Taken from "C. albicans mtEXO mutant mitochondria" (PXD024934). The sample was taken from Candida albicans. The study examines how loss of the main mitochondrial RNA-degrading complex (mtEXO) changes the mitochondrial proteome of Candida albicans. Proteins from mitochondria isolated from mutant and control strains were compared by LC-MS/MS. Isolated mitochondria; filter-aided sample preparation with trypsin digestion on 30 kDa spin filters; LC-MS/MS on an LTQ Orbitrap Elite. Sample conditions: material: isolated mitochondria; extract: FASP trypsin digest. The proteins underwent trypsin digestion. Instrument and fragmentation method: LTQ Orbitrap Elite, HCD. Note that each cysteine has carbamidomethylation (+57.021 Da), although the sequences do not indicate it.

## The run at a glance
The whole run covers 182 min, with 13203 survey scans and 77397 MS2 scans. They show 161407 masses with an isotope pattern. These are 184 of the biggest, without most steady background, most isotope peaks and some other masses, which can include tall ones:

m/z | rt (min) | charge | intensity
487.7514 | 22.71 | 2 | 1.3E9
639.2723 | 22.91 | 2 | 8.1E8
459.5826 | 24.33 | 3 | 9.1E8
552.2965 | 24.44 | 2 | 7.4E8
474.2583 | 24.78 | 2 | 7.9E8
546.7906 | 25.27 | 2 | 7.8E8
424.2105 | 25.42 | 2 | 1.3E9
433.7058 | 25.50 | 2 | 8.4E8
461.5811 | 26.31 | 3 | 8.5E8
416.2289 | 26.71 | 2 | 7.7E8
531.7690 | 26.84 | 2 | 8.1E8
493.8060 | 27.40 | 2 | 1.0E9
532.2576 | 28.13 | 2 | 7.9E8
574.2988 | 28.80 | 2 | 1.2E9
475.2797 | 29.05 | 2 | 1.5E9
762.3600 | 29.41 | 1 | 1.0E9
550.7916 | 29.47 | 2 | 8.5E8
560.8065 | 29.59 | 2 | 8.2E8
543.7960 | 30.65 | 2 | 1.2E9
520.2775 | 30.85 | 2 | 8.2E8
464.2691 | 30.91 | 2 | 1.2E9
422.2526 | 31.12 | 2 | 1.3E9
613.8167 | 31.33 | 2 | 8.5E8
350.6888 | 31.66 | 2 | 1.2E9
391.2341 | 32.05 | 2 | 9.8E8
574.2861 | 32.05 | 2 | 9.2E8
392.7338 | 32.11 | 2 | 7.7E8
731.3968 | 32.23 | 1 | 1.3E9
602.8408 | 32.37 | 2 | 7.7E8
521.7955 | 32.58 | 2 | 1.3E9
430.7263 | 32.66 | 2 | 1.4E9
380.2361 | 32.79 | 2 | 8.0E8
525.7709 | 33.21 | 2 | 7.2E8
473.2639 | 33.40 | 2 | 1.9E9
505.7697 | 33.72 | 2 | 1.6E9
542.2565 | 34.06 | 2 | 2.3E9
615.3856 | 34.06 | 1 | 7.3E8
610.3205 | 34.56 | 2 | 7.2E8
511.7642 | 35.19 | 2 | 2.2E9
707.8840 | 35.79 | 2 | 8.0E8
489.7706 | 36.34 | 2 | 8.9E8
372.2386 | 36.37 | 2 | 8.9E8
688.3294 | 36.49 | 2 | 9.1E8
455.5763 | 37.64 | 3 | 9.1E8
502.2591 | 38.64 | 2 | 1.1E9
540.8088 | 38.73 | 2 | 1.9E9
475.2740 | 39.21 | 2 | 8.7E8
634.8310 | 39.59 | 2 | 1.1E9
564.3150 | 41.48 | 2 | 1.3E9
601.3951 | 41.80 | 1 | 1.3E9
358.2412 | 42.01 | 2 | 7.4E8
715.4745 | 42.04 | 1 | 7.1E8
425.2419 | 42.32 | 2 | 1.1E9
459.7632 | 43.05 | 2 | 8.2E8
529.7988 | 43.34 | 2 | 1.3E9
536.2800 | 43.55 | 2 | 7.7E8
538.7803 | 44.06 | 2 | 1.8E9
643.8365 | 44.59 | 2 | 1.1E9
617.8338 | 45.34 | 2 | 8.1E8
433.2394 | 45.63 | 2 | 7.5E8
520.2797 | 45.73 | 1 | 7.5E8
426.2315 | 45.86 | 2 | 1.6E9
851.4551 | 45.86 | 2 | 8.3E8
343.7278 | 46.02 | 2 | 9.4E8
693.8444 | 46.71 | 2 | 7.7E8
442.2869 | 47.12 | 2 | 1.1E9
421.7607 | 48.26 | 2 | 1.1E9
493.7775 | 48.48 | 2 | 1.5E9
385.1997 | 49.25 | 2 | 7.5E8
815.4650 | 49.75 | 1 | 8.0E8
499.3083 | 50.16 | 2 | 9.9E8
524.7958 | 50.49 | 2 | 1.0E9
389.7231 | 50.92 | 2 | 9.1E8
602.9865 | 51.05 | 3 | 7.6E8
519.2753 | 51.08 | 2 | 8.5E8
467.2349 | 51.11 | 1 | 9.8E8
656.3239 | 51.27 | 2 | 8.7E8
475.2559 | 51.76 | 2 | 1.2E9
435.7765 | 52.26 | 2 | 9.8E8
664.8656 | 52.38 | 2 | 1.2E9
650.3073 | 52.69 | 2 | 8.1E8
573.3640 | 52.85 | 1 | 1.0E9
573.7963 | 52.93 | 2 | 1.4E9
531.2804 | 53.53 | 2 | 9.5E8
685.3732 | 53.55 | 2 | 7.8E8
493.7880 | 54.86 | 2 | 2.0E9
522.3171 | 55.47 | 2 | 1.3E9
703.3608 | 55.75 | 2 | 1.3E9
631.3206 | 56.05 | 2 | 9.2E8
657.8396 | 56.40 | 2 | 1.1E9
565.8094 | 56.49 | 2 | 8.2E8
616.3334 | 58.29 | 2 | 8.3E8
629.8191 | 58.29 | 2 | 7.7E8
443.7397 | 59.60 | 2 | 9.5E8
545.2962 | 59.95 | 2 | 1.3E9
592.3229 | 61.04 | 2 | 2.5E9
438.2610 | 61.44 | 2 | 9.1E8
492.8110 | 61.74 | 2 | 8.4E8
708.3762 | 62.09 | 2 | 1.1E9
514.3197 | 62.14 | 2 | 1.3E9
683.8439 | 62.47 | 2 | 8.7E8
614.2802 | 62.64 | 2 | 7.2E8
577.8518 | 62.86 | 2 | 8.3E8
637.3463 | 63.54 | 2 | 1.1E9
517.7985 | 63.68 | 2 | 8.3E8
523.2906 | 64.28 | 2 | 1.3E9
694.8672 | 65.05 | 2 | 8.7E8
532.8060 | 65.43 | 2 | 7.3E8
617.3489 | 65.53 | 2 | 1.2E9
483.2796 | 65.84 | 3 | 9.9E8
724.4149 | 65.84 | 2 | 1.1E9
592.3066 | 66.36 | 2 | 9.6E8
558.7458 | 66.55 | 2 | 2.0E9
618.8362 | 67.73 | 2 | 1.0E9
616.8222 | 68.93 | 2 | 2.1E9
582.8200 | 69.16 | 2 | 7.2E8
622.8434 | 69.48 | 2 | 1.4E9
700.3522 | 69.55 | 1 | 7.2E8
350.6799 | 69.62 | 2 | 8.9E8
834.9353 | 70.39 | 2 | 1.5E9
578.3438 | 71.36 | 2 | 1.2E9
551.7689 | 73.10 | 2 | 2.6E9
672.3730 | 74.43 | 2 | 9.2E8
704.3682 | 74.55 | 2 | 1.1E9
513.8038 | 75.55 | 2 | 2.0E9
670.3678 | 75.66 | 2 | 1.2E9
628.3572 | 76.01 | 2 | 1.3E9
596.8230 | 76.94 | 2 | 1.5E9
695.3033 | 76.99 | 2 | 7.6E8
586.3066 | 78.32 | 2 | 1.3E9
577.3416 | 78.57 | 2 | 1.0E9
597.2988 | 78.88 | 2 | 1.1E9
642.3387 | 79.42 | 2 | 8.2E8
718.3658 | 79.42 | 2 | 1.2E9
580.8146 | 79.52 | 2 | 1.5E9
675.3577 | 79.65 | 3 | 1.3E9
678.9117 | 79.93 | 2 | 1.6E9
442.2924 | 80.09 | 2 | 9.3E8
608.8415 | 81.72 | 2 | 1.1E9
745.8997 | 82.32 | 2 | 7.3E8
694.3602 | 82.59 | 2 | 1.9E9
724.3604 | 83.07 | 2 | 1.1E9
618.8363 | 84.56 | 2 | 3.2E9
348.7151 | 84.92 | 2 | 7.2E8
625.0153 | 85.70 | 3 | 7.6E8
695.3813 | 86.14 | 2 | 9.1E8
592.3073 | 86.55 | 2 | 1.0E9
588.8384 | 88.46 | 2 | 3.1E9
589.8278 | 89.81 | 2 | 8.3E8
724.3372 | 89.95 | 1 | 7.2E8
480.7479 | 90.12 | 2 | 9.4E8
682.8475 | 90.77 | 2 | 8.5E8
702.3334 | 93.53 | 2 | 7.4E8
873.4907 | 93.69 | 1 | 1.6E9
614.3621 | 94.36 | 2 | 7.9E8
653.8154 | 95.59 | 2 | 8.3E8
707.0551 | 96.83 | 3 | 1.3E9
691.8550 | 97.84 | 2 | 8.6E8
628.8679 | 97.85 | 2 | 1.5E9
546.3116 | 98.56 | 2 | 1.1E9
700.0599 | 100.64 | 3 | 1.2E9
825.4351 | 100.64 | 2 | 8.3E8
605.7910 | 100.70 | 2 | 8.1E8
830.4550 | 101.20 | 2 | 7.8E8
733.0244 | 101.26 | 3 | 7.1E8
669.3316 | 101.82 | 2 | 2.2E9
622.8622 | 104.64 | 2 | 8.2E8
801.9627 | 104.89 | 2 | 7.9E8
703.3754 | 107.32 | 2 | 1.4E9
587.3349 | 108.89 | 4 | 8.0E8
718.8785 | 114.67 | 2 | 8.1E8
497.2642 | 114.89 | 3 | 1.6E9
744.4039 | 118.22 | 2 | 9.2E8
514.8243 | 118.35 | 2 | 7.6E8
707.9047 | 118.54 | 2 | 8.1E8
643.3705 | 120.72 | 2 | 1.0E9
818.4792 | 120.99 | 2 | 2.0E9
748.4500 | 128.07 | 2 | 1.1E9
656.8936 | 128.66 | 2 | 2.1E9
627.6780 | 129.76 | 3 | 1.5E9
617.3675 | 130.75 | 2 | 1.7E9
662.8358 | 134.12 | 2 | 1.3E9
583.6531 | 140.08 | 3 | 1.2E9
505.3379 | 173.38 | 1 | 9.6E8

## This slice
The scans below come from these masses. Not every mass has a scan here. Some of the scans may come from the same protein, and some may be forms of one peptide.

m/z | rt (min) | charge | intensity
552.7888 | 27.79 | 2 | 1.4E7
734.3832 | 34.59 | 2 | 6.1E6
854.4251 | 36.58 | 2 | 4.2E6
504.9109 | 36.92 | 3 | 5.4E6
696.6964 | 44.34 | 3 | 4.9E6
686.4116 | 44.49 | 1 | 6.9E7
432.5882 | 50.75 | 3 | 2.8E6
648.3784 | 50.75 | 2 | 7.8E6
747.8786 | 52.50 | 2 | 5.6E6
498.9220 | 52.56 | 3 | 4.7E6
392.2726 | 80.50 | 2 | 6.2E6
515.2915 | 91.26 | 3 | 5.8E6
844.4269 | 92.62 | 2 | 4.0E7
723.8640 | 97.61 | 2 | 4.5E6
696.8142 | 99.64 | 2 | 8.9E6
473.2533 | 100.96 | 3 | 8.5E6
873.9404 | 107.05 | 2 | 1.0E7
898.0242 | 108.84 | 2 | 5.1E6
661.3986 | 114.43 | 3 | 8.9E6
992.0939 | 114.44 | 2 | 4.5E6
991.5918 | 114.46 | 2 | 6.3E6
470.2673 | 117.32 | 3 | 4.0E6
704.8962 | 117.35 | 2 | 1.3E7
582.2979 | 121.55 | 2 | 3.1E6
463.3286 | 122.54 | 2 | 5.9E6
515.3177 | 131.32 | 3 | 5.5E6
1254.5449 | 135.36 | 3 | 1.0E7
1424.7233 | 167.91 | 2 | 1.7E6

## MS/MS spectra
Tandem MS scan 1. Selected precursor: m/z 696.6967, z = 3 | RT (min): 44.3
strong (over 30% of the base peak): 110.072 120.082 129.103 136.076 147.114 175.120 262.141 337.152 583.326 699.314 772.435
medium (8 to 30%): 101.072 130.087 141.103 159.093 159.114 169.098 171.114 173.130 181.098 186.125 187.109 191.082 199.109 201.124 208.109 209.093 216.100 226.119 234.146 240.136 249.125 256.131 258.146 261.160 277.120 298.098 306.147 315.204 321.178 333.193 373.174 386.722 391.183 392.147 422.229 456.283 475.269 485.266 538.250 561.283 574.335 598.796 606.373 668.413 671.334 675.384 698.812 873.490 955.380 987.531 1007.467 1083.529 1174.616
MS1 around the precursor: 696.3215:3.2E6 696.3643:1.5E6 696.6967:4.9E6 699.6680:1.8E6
Match: QPQPQHPTSVNTPTVNSVR at M+1
Confidence in the match: 0.90
Explained peaks: {"a1": 101.072, "imm(H)": 110.072, "y1": 175.120, "b2-H2O": 208.109, "b2-NH3": 209.093, "b2": 226.119, "b3-NH3": 337.152, "y7 2+": 386.722, "y4": 475.269, "y9-H2O 2+": 485.266, "b5-H2O": 561.283, "y5": 574.335, "b11-H2O 2+": 598.796, "y6": 675.384, "y7": 772.435, "y8": 873.490, "y9": 987.531, "b10-NH3": 1083.529}

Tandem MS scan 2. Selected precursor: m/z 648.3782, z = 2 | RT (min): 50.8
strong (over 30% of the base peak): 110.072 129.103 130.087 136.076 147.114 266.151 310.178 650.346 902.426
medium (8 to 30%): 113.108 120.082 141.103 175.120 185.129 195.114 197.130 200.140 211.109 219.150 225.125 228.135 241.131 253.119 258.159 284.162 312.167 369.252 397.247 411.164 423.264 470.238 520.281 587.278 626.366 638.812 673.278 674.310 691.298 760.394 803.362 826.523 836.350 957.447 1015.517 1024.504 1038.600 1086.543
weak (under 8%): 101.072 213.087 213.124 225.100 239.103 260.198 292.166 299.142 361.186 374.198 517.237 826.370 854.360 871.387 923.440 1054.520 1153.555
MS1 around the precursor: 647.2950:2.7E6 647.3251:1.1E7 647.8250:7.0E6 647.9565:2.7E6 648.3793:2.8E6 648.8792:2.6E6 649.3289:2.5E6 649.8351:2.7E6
Match: TRPDIVIATPGR
Confidence in the match: 0.90
Explained peaks: {"y1": 175.120, "b2-NH3": 241.131, "b2": 258.159, "y3-NH3": 312.167, "b4": 470.238, "y8": 826.523, "y10": 1038.600}

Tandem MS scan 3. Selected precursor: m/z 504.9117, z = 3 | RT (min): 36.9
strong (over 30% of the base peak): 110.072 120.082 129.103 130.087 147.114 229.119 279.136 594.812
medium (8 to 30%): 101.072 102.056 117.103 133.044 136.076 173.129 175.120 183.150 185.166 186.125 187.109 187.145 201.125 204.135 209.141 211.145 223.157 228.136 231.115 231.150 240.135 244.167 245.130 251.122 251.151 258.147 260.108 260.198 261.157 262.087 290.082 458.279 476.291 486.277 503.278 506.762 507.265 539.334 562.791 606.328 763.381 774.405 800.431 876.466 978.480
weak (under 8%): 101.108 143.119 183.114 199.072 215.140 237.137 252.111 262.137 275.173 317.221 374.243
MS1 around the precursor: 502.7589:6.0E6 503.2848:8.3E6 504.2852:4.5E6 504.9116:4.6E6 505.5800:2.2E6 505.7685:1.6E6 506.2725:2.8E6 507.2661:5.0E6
Match: VCEAGEGHLNELGK
Confidence in the match: 0.90
Explained peaks: {"imm(K)": 101.108, "imm(E)": 102.056, "imm(H)": 110.072, "y1-H2O": 129.103, "y1-NH3": 130.087, "imm(C(cam))": 133.044, "y1": 147.114, "y2-H2O": 186.125, "y2-NH3": 187.109, "y2": 204.135, "b2": 260.108, "y3": 317.221, "y11 2+": 562.791}

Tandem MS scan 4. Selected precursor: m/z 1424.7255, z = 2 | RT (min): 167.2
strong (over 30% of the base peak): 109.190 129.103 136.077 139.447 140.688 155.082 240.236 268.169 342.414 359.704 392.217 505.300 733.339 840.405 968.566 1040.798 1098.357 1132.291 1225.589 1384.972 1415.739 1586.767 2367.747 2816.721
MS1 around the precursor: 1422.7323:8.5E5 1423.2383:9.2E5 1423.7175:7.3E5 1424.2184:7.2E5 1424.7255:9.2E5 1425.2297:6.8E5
Match: none found

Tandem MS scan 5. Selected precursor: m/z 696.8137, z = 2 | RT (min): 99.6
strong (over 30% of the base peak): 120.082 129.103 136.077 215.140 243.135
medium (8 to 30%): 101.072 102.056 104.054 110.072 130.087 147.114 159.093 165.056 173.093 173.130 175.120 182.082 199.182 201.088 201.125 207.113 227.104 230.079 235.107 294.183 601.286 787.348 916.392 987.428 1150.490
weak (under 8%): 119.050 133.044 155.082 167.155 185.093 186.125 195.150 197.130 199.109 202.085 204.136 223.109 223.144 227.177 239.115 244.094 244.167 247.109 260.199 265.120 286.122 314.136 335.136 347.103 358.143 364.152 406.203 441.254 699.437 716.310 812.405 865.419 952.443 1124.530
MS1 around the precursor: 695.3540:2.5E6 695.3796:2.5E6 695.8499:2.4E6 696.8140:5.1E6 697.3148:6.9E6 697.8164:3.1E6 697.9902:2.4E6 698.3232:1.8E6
Match: LEYAEADCFFK
Confidence in the match: 0.99
Explained peaks: {"imm(E)": 102.056, "imm(F)": 120.082, "y1-H2O": 129.103, "y1-NH3": 130.087, "imm(C(cam))": 133.044, "imm(Y)": 136.077, "y1": 147.114, "AE-CO internal": 173.093, "AE internal": 201.088, "YA-CO internal": 207.113, "a2": 215.140, "YA internal": 235.107, "b2": 243.135, "y2": 294.183, "ADC internal": 347.103, "EYA internal": 364.152, "b3": 406.203, "y3": 441.254, "y4": 601.286, "y5": 716.310, "y6": 787.348, "y7": 916.392, "y8": 987.428, "y9": 1150.490}

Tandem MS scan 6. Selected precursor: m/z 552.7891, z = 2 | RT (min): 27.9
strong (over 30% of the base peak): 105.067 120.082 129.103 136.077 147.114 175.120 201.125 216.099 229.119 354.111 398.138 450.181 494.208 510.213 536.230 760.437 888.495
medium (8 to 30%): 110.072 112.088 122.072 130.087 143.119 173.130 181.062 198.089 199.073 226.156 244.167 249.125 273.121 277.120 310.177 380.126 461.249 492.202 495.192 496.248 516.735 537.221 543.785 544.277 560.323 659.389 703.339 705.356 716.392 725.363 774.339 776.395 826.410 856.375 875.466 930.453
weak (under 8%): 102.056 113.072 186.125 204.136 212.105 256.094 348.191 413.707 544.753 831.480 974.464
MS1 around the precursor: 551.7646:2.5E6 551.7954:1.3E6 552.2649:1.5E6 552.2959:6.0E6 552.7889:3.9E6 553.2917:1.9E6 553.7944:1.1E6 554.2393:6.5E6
Match: DIVAGAQTGSGK at M+1
Confidence in the match: 0.85
Other possibilities: other (prob. 0.15)
Explained peaks: {"y1-H2O": 129.103, "y1-NH3": 130.087, "y1": 147.114, "y2-H2O": 186.125, "a2": 201.125, "y2": 204.136, "b2": 229.119, "b3-H2O": 310.177, "y4": 348.191, "y8": 705.356, "y9": 776.395, "y10": 875.466}

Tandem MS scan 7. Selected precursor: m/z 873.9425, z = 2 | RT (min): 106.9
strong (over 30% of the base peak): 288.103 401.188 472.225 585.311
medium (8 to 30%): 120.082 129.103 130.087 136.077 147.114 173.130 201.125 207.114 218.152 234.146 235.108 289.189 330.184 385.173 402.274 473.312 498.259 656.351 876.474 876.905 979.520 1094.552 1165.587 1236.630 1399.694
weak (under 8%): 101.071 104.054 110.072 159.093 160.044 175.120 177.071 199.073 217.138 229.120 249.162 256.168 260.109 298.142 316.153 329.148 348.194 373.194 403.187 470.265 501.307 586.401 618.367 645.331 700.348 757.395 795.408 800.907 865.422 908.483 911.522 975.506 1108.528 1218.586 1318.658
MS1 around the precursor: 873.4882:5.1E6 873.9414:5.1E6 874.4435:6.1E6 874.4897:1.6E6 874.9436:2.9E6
Match: ESVIDEVLEEEKEAK
Confidence in the match: 0.75
Other possibilities: other (prob. 0.25)
Explained peaks: {"y1-H2O": 129.103, "y1-NH3": 130.087, "y1": 147.114, "b2-H2O": 199.073, "y2-NH3": 201.125, "y2": 218.152, "b3-H2O": 298.142, "b3": 316.153, "y13-NH3 2+": 757.395, "y14-NH3 2+": 800.907, "precursor-NH3 2+": 865.422, "y8": 975.506, "y11": 1318.658}

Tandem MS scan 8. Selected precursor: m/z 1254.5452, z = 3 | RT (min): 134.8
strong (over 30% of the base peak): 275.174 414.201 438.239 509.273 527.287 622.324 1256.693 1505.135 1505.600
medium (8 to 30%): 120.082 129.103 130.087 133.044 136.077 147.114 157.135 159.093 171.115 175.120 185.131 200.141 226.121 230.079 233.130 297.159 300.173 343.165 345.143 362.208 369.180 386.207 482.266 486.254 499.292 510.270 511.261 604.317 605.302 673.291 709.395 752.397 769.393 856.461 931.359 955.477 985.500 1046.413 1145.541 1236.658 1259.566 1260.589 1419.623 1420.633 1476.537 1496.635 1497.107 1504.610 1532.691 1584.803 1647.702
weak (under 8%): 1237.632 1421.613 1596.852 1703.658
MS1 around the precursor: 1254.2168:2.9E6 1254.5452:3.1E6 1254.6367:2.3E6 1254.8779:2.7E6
Match: no confident match

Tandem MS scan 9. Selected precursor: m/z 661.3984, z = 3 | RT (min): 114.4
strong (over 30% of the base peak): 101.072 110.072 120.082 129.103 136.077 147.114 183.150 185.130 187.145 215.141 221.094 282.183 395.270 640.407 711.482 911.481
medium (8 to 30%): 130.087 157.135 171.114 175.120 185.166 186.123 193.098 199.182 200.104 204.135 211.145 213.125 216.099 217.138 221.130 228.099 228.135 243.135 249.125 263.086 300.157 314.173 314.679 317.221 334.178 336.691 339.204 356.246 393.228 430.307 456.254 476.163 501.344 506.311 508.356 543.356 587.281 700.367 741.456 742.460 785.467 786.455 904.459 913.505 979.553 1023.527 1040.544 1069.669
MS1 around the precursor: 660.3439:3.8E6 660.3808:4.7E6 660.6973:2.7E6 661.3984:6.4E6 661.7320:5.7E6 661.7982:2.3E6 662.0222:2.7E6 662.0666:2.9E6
Match: FTKPTPIQSASIPIALLGK
Confidence in the match: 0.99
Explained peaks: {"imm(Q)": 101.072, "imm(F)": 120.082, "y1-H2O": 129.103, "y1-NH3": 130.087, "y1": 147.114, "y2-H2O": 186.123, "y2": 204.135, "a2": 221.130, "b2": 249.125, "PIA internal": 282.183, "y3": 317.221, "b6 2+": 336.691, "PIQ internal": 339.204, "y7 2+": 356.246, "IPIA internal": 395.270, "y4": 430.307, "y5": 501.344, "PIALL internal": 508.356, "y7": 711.482, "b7": 785.467, "y11": 1069.669}

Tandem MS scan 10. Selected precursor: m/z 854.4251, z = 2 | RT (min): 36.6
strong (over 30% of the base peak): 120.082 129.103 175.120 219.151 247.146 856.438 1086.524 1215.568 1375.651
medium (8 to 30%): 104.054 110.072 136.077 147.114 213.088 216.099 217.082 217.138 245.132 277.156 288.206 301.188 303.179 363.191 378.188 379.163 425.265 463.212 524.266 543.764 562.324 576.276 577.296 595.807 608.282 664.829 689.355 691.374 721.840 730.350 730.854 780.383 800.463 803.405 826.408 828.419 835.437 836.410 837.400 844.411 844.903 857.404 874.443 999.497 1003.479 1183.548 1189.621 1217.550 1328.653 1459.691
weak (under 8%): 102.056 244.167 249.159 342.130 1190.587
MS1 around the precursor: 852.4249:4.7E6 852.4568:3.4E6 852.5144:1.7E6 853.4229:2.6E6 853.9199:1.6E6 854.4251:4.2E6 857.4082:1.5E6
Match: FVMLESGNHEHHLR at M+2
Confidence in the match: 0.99
Explained peaks: {"imm(E)": 102.056, "imm(M)": 104.054, "imm(H)": 110.072, "imm(F)": 120.082, "y1": 175.120, "ES internal": 217.082, "ML-CO internal": 217.138, "a2": 219.151, "ML internal": 245.132, "b2": 247.146, "y2": 288.206, "b3": 378.188, "y3": 425.265, "y9 2+": 543.764, "y4": 562.324, "y10 2+": 608.282, "y11 2+": 664.829, "y5": 691.374, "y12-NH3 2+": 721.840, "y12 2+": 730.350, "y12 2+ isotope": 730.854, "y6": 828.419, "precursor-H2O 2+": 844.411, "precursor-NH3 2+": 844.903, "y8": 999.497, "y9": 1086.524, "y10": 1215.568, "y11": 1328.653, "y12": 1459.691}

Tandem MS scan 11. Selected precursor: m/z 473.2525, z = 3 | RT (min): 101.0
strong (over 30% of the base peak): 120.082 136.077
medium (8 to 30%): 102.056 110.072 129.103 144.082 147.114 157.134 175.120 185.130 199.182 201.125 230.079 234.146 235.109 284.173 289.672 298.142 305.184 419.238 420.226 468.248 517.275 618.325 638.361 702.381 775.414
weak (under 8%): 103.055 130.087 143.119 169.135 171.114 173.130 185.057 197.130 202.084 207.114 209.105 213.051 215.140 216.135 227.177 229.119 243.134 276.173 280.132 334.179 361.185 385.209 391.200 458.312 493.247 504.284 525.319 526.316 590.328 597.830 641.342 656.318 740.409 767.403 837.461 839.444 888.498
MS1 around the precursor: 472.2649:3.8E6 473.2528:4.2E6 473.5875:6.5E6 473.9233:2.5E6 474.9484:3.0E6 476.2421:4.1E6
Match: FKDIFEGLYASK
Confidence in the match: 0.99
Explained peaks: {"imm(E)": 102.056, "imm(F)": 120.082, "y1-H2O": 129.103, "y1-NH3": 130.087, "imm(Y)": 136.077, "y1": 147.114, "y2-H2O": 216.135, "y2": 234.146, "b2": 276.173, "y3": 305.184, "GLY internal": 334.179, "b3": 391.200, "y4": 468.248, "b4": 504.284, "y6": 638.361, "y7": 767.403}

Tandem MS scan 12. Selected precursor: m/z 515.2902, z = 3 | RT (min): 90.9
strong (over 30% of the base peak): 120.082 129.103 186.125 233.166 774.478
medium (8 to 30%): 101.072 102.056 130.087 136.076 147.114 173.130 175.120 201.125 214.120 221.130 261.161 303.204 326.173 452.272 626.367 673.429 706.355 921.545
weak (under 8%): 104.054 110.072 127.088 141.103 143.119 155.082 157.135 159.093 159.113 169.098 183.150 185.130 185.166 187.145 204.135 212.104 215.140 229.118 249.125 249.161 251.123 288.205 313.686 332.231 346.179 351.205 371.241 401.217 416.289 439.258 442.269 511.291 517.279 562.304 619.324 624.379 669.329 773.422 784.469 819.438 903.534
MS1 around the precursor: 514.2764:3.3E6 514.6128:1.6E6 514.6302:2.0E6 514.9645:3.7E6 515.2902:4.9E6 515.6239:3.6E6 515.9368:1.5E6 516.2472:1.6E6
Match: NVIYSILDPKPER
Confidence in the match: 0.90
Explained peaks: {"imm(E)": 102.056, "imm(Y)": 136.076, "y1": 175.120, "a2": 186.125, "b2": 214.120, "y5 2+": 313.686, "y3": 401.217, "y5": 626.367}

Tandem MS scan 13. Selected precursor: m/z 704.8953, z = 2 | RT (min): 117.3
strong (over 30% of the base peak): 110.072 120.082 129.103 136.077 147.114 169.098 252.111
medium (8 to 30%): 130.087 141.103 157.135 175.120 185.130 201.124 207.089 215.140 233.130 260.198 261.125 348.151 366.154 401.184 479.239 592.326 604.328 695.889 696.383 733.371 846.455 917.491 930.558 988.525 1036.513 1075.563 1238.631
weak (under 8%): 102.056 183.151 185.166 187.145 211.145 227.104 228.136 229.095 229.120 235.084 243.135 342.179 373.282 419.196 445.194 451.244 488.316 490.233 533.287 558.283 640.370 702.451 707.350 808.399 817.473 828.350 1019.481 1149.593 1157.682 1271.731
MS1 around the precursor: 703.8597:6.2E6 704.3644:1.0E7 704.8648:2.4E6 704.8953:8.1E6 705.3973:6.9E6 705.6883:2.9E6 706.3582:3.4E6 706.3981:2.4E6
Match: HNNIIDTLDLLK
Confidence in the match: 0.99
Explained peaks: {"imm(H)": 110.072, "y1-H2O": 129.103, "y1-NH3": 130.087, "y1": 147.114, "b2-NH3": 235.084, "b2": 252.111, "y2": 260.198, "NNI internal": 342.179, "b3": 366.154, "y3": 373.282, "DTLD internal": 445.194, "a4": 451.244, "b4": 479.239, "y4": 488.316, "b5": 592.326, "precursor-H2O 2+": 695.889, "precursor-NH3 2+": 696.383, "y6": 702.451, "b6": 707.350, "b7": 808.399, "y7": 817.473, "y8": 930.558, "b9-NH3": 1019.481, "b9": 1036.513, "b10": 1149.593, "y10": 1157.682, "y11": 1271.731}

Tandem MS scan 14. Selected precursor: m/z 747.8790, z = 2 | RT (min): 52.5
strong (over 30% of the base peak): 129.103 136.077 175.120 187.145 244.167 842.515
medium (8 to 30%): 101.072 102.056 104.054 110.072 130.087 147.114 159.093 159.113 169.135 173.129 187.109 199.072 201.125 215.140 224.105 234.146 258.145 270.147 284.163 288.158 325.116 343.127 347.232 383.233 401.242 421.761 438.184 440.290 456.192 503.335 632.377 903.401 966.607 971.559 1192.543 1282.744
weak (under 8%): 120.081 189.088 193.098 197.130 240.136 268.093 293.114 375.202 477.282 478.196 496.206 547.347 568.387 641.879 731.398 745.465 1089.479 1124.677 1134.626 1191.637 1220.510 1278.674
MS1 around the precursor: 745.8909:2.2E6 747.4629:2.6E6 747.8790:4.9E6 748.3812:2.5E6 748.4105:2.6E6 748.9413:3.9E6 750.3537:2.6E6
Match: ESSGYEPIESLKR
Confidence in the match: 0.99
Explained peaks: {"a1": 102.056, "imm(Y)": 136.077, "y1": 175.120, "a2": 189.088, "b2-H2O": 199.072, "b4-H2O": 343.127, "y7 2+": 421.761, "y8-H2O 2+": 477.282, "y4": 503.335, "y5": 632.377, "y6": 745.465, "y7": 842.515, "y8": 971.559, "y9": 1134.626, "y10": 1191.637, "b11": 1192.543, "y11": 1278.674}

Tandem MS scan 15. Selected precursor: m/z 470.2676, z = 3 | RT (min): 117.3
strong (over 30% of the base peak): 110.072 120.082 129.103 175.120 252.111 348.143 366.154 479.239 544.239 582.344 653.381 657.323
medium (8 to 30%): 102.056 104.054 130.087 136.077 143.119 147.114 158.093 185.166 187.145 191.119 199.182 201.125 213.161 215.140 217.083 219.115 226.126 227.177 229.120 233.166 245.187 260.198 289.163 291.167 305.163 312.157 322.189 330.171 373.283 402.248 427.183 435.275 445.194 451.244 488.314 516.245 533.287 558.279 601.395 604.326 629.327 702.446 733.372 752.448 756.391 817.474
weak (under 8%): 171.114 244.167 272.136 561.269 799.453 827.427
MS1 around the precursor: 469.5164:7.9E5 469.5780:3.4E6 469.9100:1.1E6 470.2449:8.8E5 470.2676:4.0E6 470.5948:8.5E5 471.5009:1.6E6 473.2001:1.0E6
Same neutral mass as scan 13, at another charge and at about the same time. Recurring here: scan 13's b3, b4, y1, y2, y3, y4, y6 and y7.
Match: HNNIIDTLDLLK
Confidence in the match: 0.99
Explained peaks: {"imm(H)": 110.072, "y1-H2O": 129.103, "y1-NH3": 130.087, "y1": 147.114, "y3 2+": 187.145, "b2": 252.111, "y2": 260.198, "IDT-H2O internal": 312.157, "IDT internal": 330.171, "b3-H2O": 348.143, "b3": 366.154, "y3": 373.283, "DTLD internal": 445.194, "a4": 451.244, "b4": 479.239, "y4": 488.314, "y5": 601.395, "y6": 702.446, "y7": 817.474}

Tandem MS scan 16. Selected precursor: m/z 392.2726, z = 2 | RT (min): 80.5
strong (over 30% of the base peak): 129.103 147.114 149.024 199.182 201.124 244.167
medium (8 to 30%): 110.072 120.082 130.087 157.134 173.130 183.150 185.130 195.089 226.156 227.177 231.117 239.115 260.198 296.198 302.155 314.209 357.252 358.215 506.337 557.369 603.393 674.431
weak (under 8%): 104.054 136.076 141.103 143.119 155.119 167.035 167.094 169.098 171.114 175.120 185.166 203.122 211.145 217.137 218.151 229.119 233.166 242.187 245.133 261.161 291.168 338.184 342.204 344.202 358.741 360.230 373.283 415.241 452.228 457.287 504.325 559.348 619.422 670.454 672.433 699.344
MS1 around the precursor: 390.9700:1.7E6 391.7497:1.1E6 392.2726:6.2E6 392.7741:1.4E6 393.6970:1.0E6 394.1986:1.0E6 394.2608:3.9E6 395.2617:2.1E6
Match: LISLLPK
Confidence in the match: 0.40
Other possibilities: ILSLIPK (prob. 0.40); other (prob. 0.20)
Explained peaks (top candidate): {"y1-H2O": 129.103, "y1-NH3": 130.087, "y1": 147.114, "a2": 199.182, "y2-H2O": 226.156, "b2": 227.177, "y2": 244.167, "b3-H2O": 296.198, "b3": 314.209, "y3": 357.252, "y5": 557.369, "b6-H2O": 619.422, "y6": 670.454}

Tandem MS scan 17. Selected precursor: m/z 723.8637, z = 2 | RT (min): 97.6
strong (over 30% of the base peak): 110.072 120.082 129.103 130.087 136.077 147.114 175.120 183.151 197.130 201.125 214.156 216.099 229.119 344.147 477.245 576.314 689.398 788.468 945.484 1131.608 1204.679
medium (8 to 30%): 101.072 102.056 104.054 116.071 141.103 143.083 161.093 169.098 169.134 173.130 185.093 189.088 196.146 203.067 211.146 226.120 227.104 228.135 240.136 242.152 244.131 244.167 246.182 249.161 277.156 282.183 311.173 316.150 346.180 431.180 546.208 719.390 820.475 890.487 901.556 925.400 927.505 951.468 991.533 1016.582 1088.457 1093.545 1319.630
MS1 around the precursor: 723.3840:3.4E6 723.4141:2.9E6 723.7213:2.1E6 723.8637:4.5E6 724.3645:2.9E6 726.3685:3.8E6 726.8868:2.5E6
Match: KDEFFEEYLVK
Confidence in the match: 0.99
Explained peaks: {"imm(E)": 102.056, "imm(F)": 120.082, "y1-H2O": 129.103, "y1-NH3": 130.087, "imm(Y)": 136.077, "y1": 147.114, "b2-H2O": 226.120, "b2-NH3": 227.104, "b2": 244.131, "y2": 246.182, "b7": 925.400, "b8": 1088.457}
Apparently also in the isolation window: SDIDDIVLVGGSTR/2 at m/z 723.88, with y1 175.120, b2 203.067, b3 316.150, b4 431.180, y5 477.245, b5 546.208, y6 576.314, y7 689.398, y8 788.468, y9 901.556, y10 1016.582, y11 1131.608

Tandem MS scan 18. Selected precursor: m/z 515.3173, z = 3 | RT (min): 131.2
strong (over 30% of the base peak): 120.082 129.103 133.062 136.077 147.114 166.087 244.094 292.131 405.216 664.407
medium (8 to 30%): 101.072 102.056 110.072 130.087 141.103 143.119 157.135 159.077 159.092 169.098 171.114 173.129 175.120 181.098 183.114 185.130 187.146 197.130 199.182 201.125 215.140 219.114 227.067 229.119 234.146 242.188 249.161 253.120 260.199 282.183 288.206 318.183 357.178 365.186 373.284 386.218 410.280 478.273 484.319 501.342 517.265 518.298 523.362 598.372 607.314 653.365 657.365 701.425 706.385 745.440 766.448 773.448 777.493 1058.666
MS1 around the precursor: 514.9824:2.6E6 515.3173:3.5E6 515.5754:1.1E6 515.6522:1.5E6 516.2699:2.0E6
Match: DQLKPALLYQLLK at M+1
Confidence in the match: 0.99
Explained peaks: {"imm(Q)": 101.072, "y1-H2O": 129.103, "y1-NH3": 130.087, "imm(Y)": 136.077, "y1": 147.114, "y3 2+": 187.146, "b2-NH3": 227.067, "y2-H2O": 242.188, "b2": 244.094, "y2": 260.199, "PAL internal": 282.183, "b6-H2O 2+": 318.183, "b3": 357.178, "y3": 373.284, "LYQ internal": 405.216, "LKPA internal": 410.280, "y4-NH3": 484.319, "y4": 501.342, "LLYQ internal": 518.298, "b6": 653.365, "y5": 664.407, "b7": 766.448, "y6": 777.493, "y9": 1058.666}

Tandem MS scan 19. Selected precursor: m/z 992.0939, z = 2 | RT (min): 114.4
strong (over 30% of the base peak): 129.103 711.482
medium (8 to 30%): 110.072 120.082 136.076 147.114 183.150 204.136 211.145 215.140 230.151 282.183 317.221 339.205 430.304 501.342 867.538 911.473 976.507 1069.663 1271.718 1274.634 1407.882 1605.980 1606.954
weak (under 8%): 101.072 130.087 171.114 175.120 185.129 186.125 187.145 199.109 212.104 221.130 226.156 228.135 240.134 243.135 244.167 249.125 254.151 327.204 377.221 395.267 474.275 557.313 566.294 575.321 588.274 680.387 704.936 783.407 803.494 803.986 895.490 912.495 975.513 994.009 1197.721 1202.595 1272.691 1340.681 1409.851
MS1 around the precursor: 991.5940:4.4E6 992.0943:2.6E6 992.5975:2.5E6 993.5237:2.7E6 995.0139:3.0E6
Match: FTKPTPIQSASIPIALLGK at M+1
Confidence in the match: 0.99
Explained peaks: {"imm(Q)": 101.072, "imm(F)": 120.082, "y1-H2O": 129.103, "y1-NH3": 130.087, "y1": 147.114, "y2-H2O": 186.125, "y2": 204.136, "a2": 221.130, "b2": 249.125, "PIA internal": 282.183, "y3": 317.221, "TKP internal": 327.204, "PIQ internal": 339.205, "b3": 377.221, "IPIA internal": 395.267, "y4": 430.304, "b4": 474.275, "y5": 501.342, "b5-H2O": 557.313, "b5": 575.321, "y7": 711.482, "y16 2+": 803.494, "y17 2+": 867.538, "y11": 1069.663, "y12": 1197.721, "b12": 1271.718, "y14": 1407.882, "y16": 1605.980}

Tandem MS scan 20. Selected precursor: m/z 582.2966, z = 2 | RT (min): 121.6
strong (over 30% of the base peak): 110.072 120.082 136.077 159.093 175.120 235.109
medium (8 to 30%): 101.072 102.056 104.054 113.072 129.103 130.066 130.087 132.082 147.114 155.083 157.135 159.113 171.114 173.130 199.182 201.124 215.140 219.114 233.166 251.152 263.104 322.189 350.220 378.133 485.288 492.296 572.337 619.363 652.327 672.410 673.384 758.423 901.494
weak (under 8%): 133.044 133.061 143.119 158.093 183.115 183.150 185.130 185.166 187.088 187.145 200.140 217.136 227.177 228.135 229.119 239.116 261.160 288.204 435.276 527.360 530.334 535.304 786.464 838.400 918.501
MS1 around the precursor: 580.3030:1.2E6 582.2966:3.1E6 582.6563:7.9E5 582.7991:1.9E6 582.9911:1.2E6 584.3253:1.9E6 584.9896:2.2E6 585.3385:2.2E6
Match: DFDITHIFR
Confidence in the match: 0.99
Explained peaks: {"imm(H)": 110.072, "imm(F)": 120.082, "y1-NH3": 158.093, "y1": 175.120, "a2": 235.109, "b2": 263.104, "y2": 322.189, "b3": 378.133, "y3": 435.276, "y4": 572.337, "y5": 673.384, "y6": 786.464, "y7": 901.494}
Apparently also in the isolation window: LHVANLGDSWCGLFR/3 at m/z 582.29, with b2 251.152, b3 350.220, y4 492.296, b5 535.304, y5 652.327

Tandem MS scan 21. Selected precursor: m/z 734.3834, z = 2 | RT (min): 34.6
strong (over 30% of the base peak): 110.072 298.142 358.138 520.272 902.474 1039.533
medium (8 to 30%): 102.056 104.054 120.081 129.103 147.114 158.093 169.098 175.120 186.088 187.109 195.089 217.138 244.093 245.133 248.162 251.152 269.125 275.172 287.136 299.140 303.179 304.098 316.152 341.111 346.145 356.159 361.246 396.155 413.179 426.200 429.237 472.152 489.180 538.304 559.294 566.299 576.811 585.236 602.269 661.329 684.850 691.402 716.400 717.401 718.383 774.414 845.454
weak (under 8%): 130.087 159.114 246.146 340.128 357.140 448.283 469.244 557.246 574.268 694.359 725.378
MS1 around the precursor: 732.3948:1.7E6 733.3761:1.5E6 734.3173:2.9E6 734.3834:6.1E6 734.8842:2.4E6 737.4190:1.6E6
Match: VSELHGALTQEQR
Confidence in the match: 0.99
Explained peaks: {"imm(E)": 102.056, "imm(H)": 110.072, "y1-NH3": 158.093, "a2": 159.114, "b2-H2O": 169.098, "y1": 175.120, "b2": 187.109, "HG internal": 195.089, "LH internal": 251.152, "b3-H2O": 298.142, "y2": 303.179, "b3": 316.152, "b4": 429.237, "y9 2+": 520.272, "a5": 538.304, "b5": 566.299, "y10 2+": 576.811, "y5": 661.329, "y12 2+": 684.850, "b7": 694.359, "precursor-H2O 2+": 725.378, "y6": 774.414, "y7": 845.454, "y8": 902.474, "y9": 1039.533}

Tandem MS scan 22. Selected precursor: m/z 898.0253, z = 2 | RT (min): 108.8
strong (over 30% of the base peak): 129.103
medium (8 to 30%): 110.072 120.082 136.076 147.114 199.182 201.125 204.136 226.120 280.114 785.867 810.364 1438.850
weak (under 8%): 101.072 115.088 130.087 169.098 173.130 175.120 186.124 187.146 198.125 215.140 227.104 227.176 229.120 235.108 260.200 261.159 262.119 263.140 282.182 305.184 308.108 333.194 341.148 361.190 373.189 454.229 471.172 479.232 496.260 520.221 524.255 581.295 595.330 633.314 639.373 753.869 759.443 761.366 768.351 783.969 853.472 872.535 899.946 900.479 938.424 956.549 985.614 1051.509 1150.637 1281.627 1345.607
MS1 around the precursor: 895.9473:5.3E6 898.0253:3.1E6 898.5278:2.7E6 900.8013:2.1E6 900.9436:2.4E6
Match: DLKPENLLLTQNGVLK
Confidence in the match: 0.90
Explained peaks: {"imm(Q)": 101.072, "y1-H2O": 129.103, "y1-NH3": 130.087, "y1": 147.114, "a2": 201.125, "b2": 229.120, "y2": 260.200, "y7": 759.443, "y14 2+": 783.969, "y8": 872.535, "y9": 985.614, "y13": 1438.850}

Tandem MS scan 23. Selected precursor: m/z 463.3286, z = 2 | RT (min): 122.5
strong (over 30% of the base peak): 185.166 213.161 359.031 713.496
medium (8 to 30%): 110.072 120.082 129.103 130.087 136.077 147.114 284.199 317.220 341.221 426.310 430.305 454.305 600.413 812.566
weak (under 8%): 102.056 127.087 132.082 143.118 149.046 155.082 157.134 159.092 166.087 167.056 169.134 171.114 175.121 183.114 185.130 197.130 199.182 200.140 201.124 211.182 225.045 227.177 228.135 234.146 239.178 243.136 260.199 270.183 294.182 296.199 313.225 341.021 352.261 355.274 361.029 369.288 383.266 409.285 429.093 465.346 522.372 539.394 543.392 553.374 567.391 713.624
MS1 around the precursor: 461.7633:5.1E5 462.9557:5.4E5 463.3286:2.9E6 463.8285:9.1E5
Match: IVLGLLGLK
Confidence in the match: 0.99
Explained peaks: {"y1-H2O": 129.103, "y1-NH3": 130.087, "LG-CO internal": 143.118, "y1": 147.114, "LG internal": 171.114, "a2": 185.166, "LL-CO internal": 199.182, "b2": 213.161, "LL internal": 227.177, "y2": 260.199, "VLG internal": 270.183, "LGL internal": 284.199, "y3": 317.220, "GLLG internal": 341.221, "a4": 355.274, "b4": 383.266, "y4": 430.305, "y5": 543.392, "y6": 600.413, "y7": 713.496, "y8": 812.566}

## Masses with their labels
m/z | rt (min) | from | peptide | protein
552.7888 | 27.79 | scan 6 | DIVAGAQTGSGK at M+1 | DRS1
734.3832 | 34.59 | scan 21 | VSELHGALTQEQR | DRS1
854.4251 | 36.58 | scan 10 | FVMLESGNHEHHLR at M+2 | non-specific serine/threonine protein kinase (A0A1D8PT49)
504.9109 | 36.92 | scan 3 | VCEAGEGHLNELGK | non-specific serine/threonine protein kinase (A0A1D8PT49)
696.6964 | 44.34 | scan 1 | QPQPQHPTSVNTPTVNSVR at M+1 | non-specific serine/threonine protein kinase (A0A1D8PT49)
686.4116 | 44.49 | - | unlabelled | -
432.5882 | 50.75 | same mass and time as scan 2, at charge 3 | TRPDIVIATPGR | DRS1
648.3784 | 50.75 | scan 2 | TRPDIVIATPGR | DRS1
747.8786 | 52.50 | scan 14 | ESSGYEPIESLKR | non-specific serine/threonine protein kinase (A0A1D8PT49)
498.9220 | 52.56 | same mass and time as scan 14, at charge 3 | ESSGYEPIESLKR | non-specific serine/threonine protein kinase (A0A1D8PT49)
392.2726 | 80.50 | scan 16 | LISLLPK (I or L uncertain) | DRS1
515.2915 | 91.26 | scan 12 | NVIYSILDPKPER | non-specific serine/threonine protein kinase (A0A1D8PT49)
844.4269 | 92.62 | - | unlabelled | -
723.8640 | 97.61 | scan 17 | KDEFFEEYLVK | non-specific serine/threonine protein kinase (A0A1D8PT49)
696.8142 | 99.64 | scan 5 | LEYAEADCFFK | non-specific serine/threonine protein kinase (A0A1D8PT49)
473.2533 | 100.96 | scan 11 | FKDIFEGLYASK | IDP2
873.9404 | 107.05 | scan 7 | ESVIDEVLEEEKEAK (uncertain) | DRS1, if the peptide is right
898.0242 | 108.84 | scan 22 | DLKPENLLLTQNGVLK | non-specific serine/threonine protein kinase (A0A1D8PT49)
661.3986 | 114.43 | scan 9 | FTKPTPIQSASIPIALLGK | DRS1
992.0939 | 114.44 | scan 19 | FTKPTPIQSASIPIALLGK at M+1 | DRS1
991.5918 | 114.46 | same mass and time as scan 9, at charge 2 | FTKPTPIQSASIPIALLGK | DRS1
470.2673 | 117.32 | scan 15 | HNNIIDTLDLLK | non-specific serine/threonine protein kinase (A0A1D8PT49)
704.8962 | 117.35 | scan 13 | HNNIIDTLDLLK | non-specific serine/threonine protein kinase (A0A1D8PT49)
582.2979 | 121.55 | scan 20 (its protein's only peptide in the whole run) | DFDITHIFR | DRS2 (rests on one peptide)
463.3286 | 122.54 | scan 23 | IVLGLLGLK | DRS1
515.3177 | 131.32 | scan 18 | DQLKPALLYQLLK at M+1 | DRS1
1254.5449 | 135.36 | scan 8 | unlabelled | -
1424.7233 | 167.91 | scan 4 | unlabelled | -

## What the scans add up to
- Scans 1, 3, 5, 10, 12, 13, 14, 15, 17 and 22: 9 peptides of non-specific serine/threonine protein kinase (CAALFM_CR06040WA, A0A1D8PT49). These scans cover residues 84-102, 216-229, 402-413, 441-451, 469-484, 556-566, 569-581, 586-598 and 616-629 of its 630 residues.
- Scans 2, 6, 9, 16, 18, 19, 21 and 23: 7 peptides of ATP-dependent RNA helicase DRS1 (DRS1, Q5ACK7). These scans cover residues 150-180, 249-260, 299-305, 358-370 and 391-412 of its 613 residues. Scan 7 may belong here too.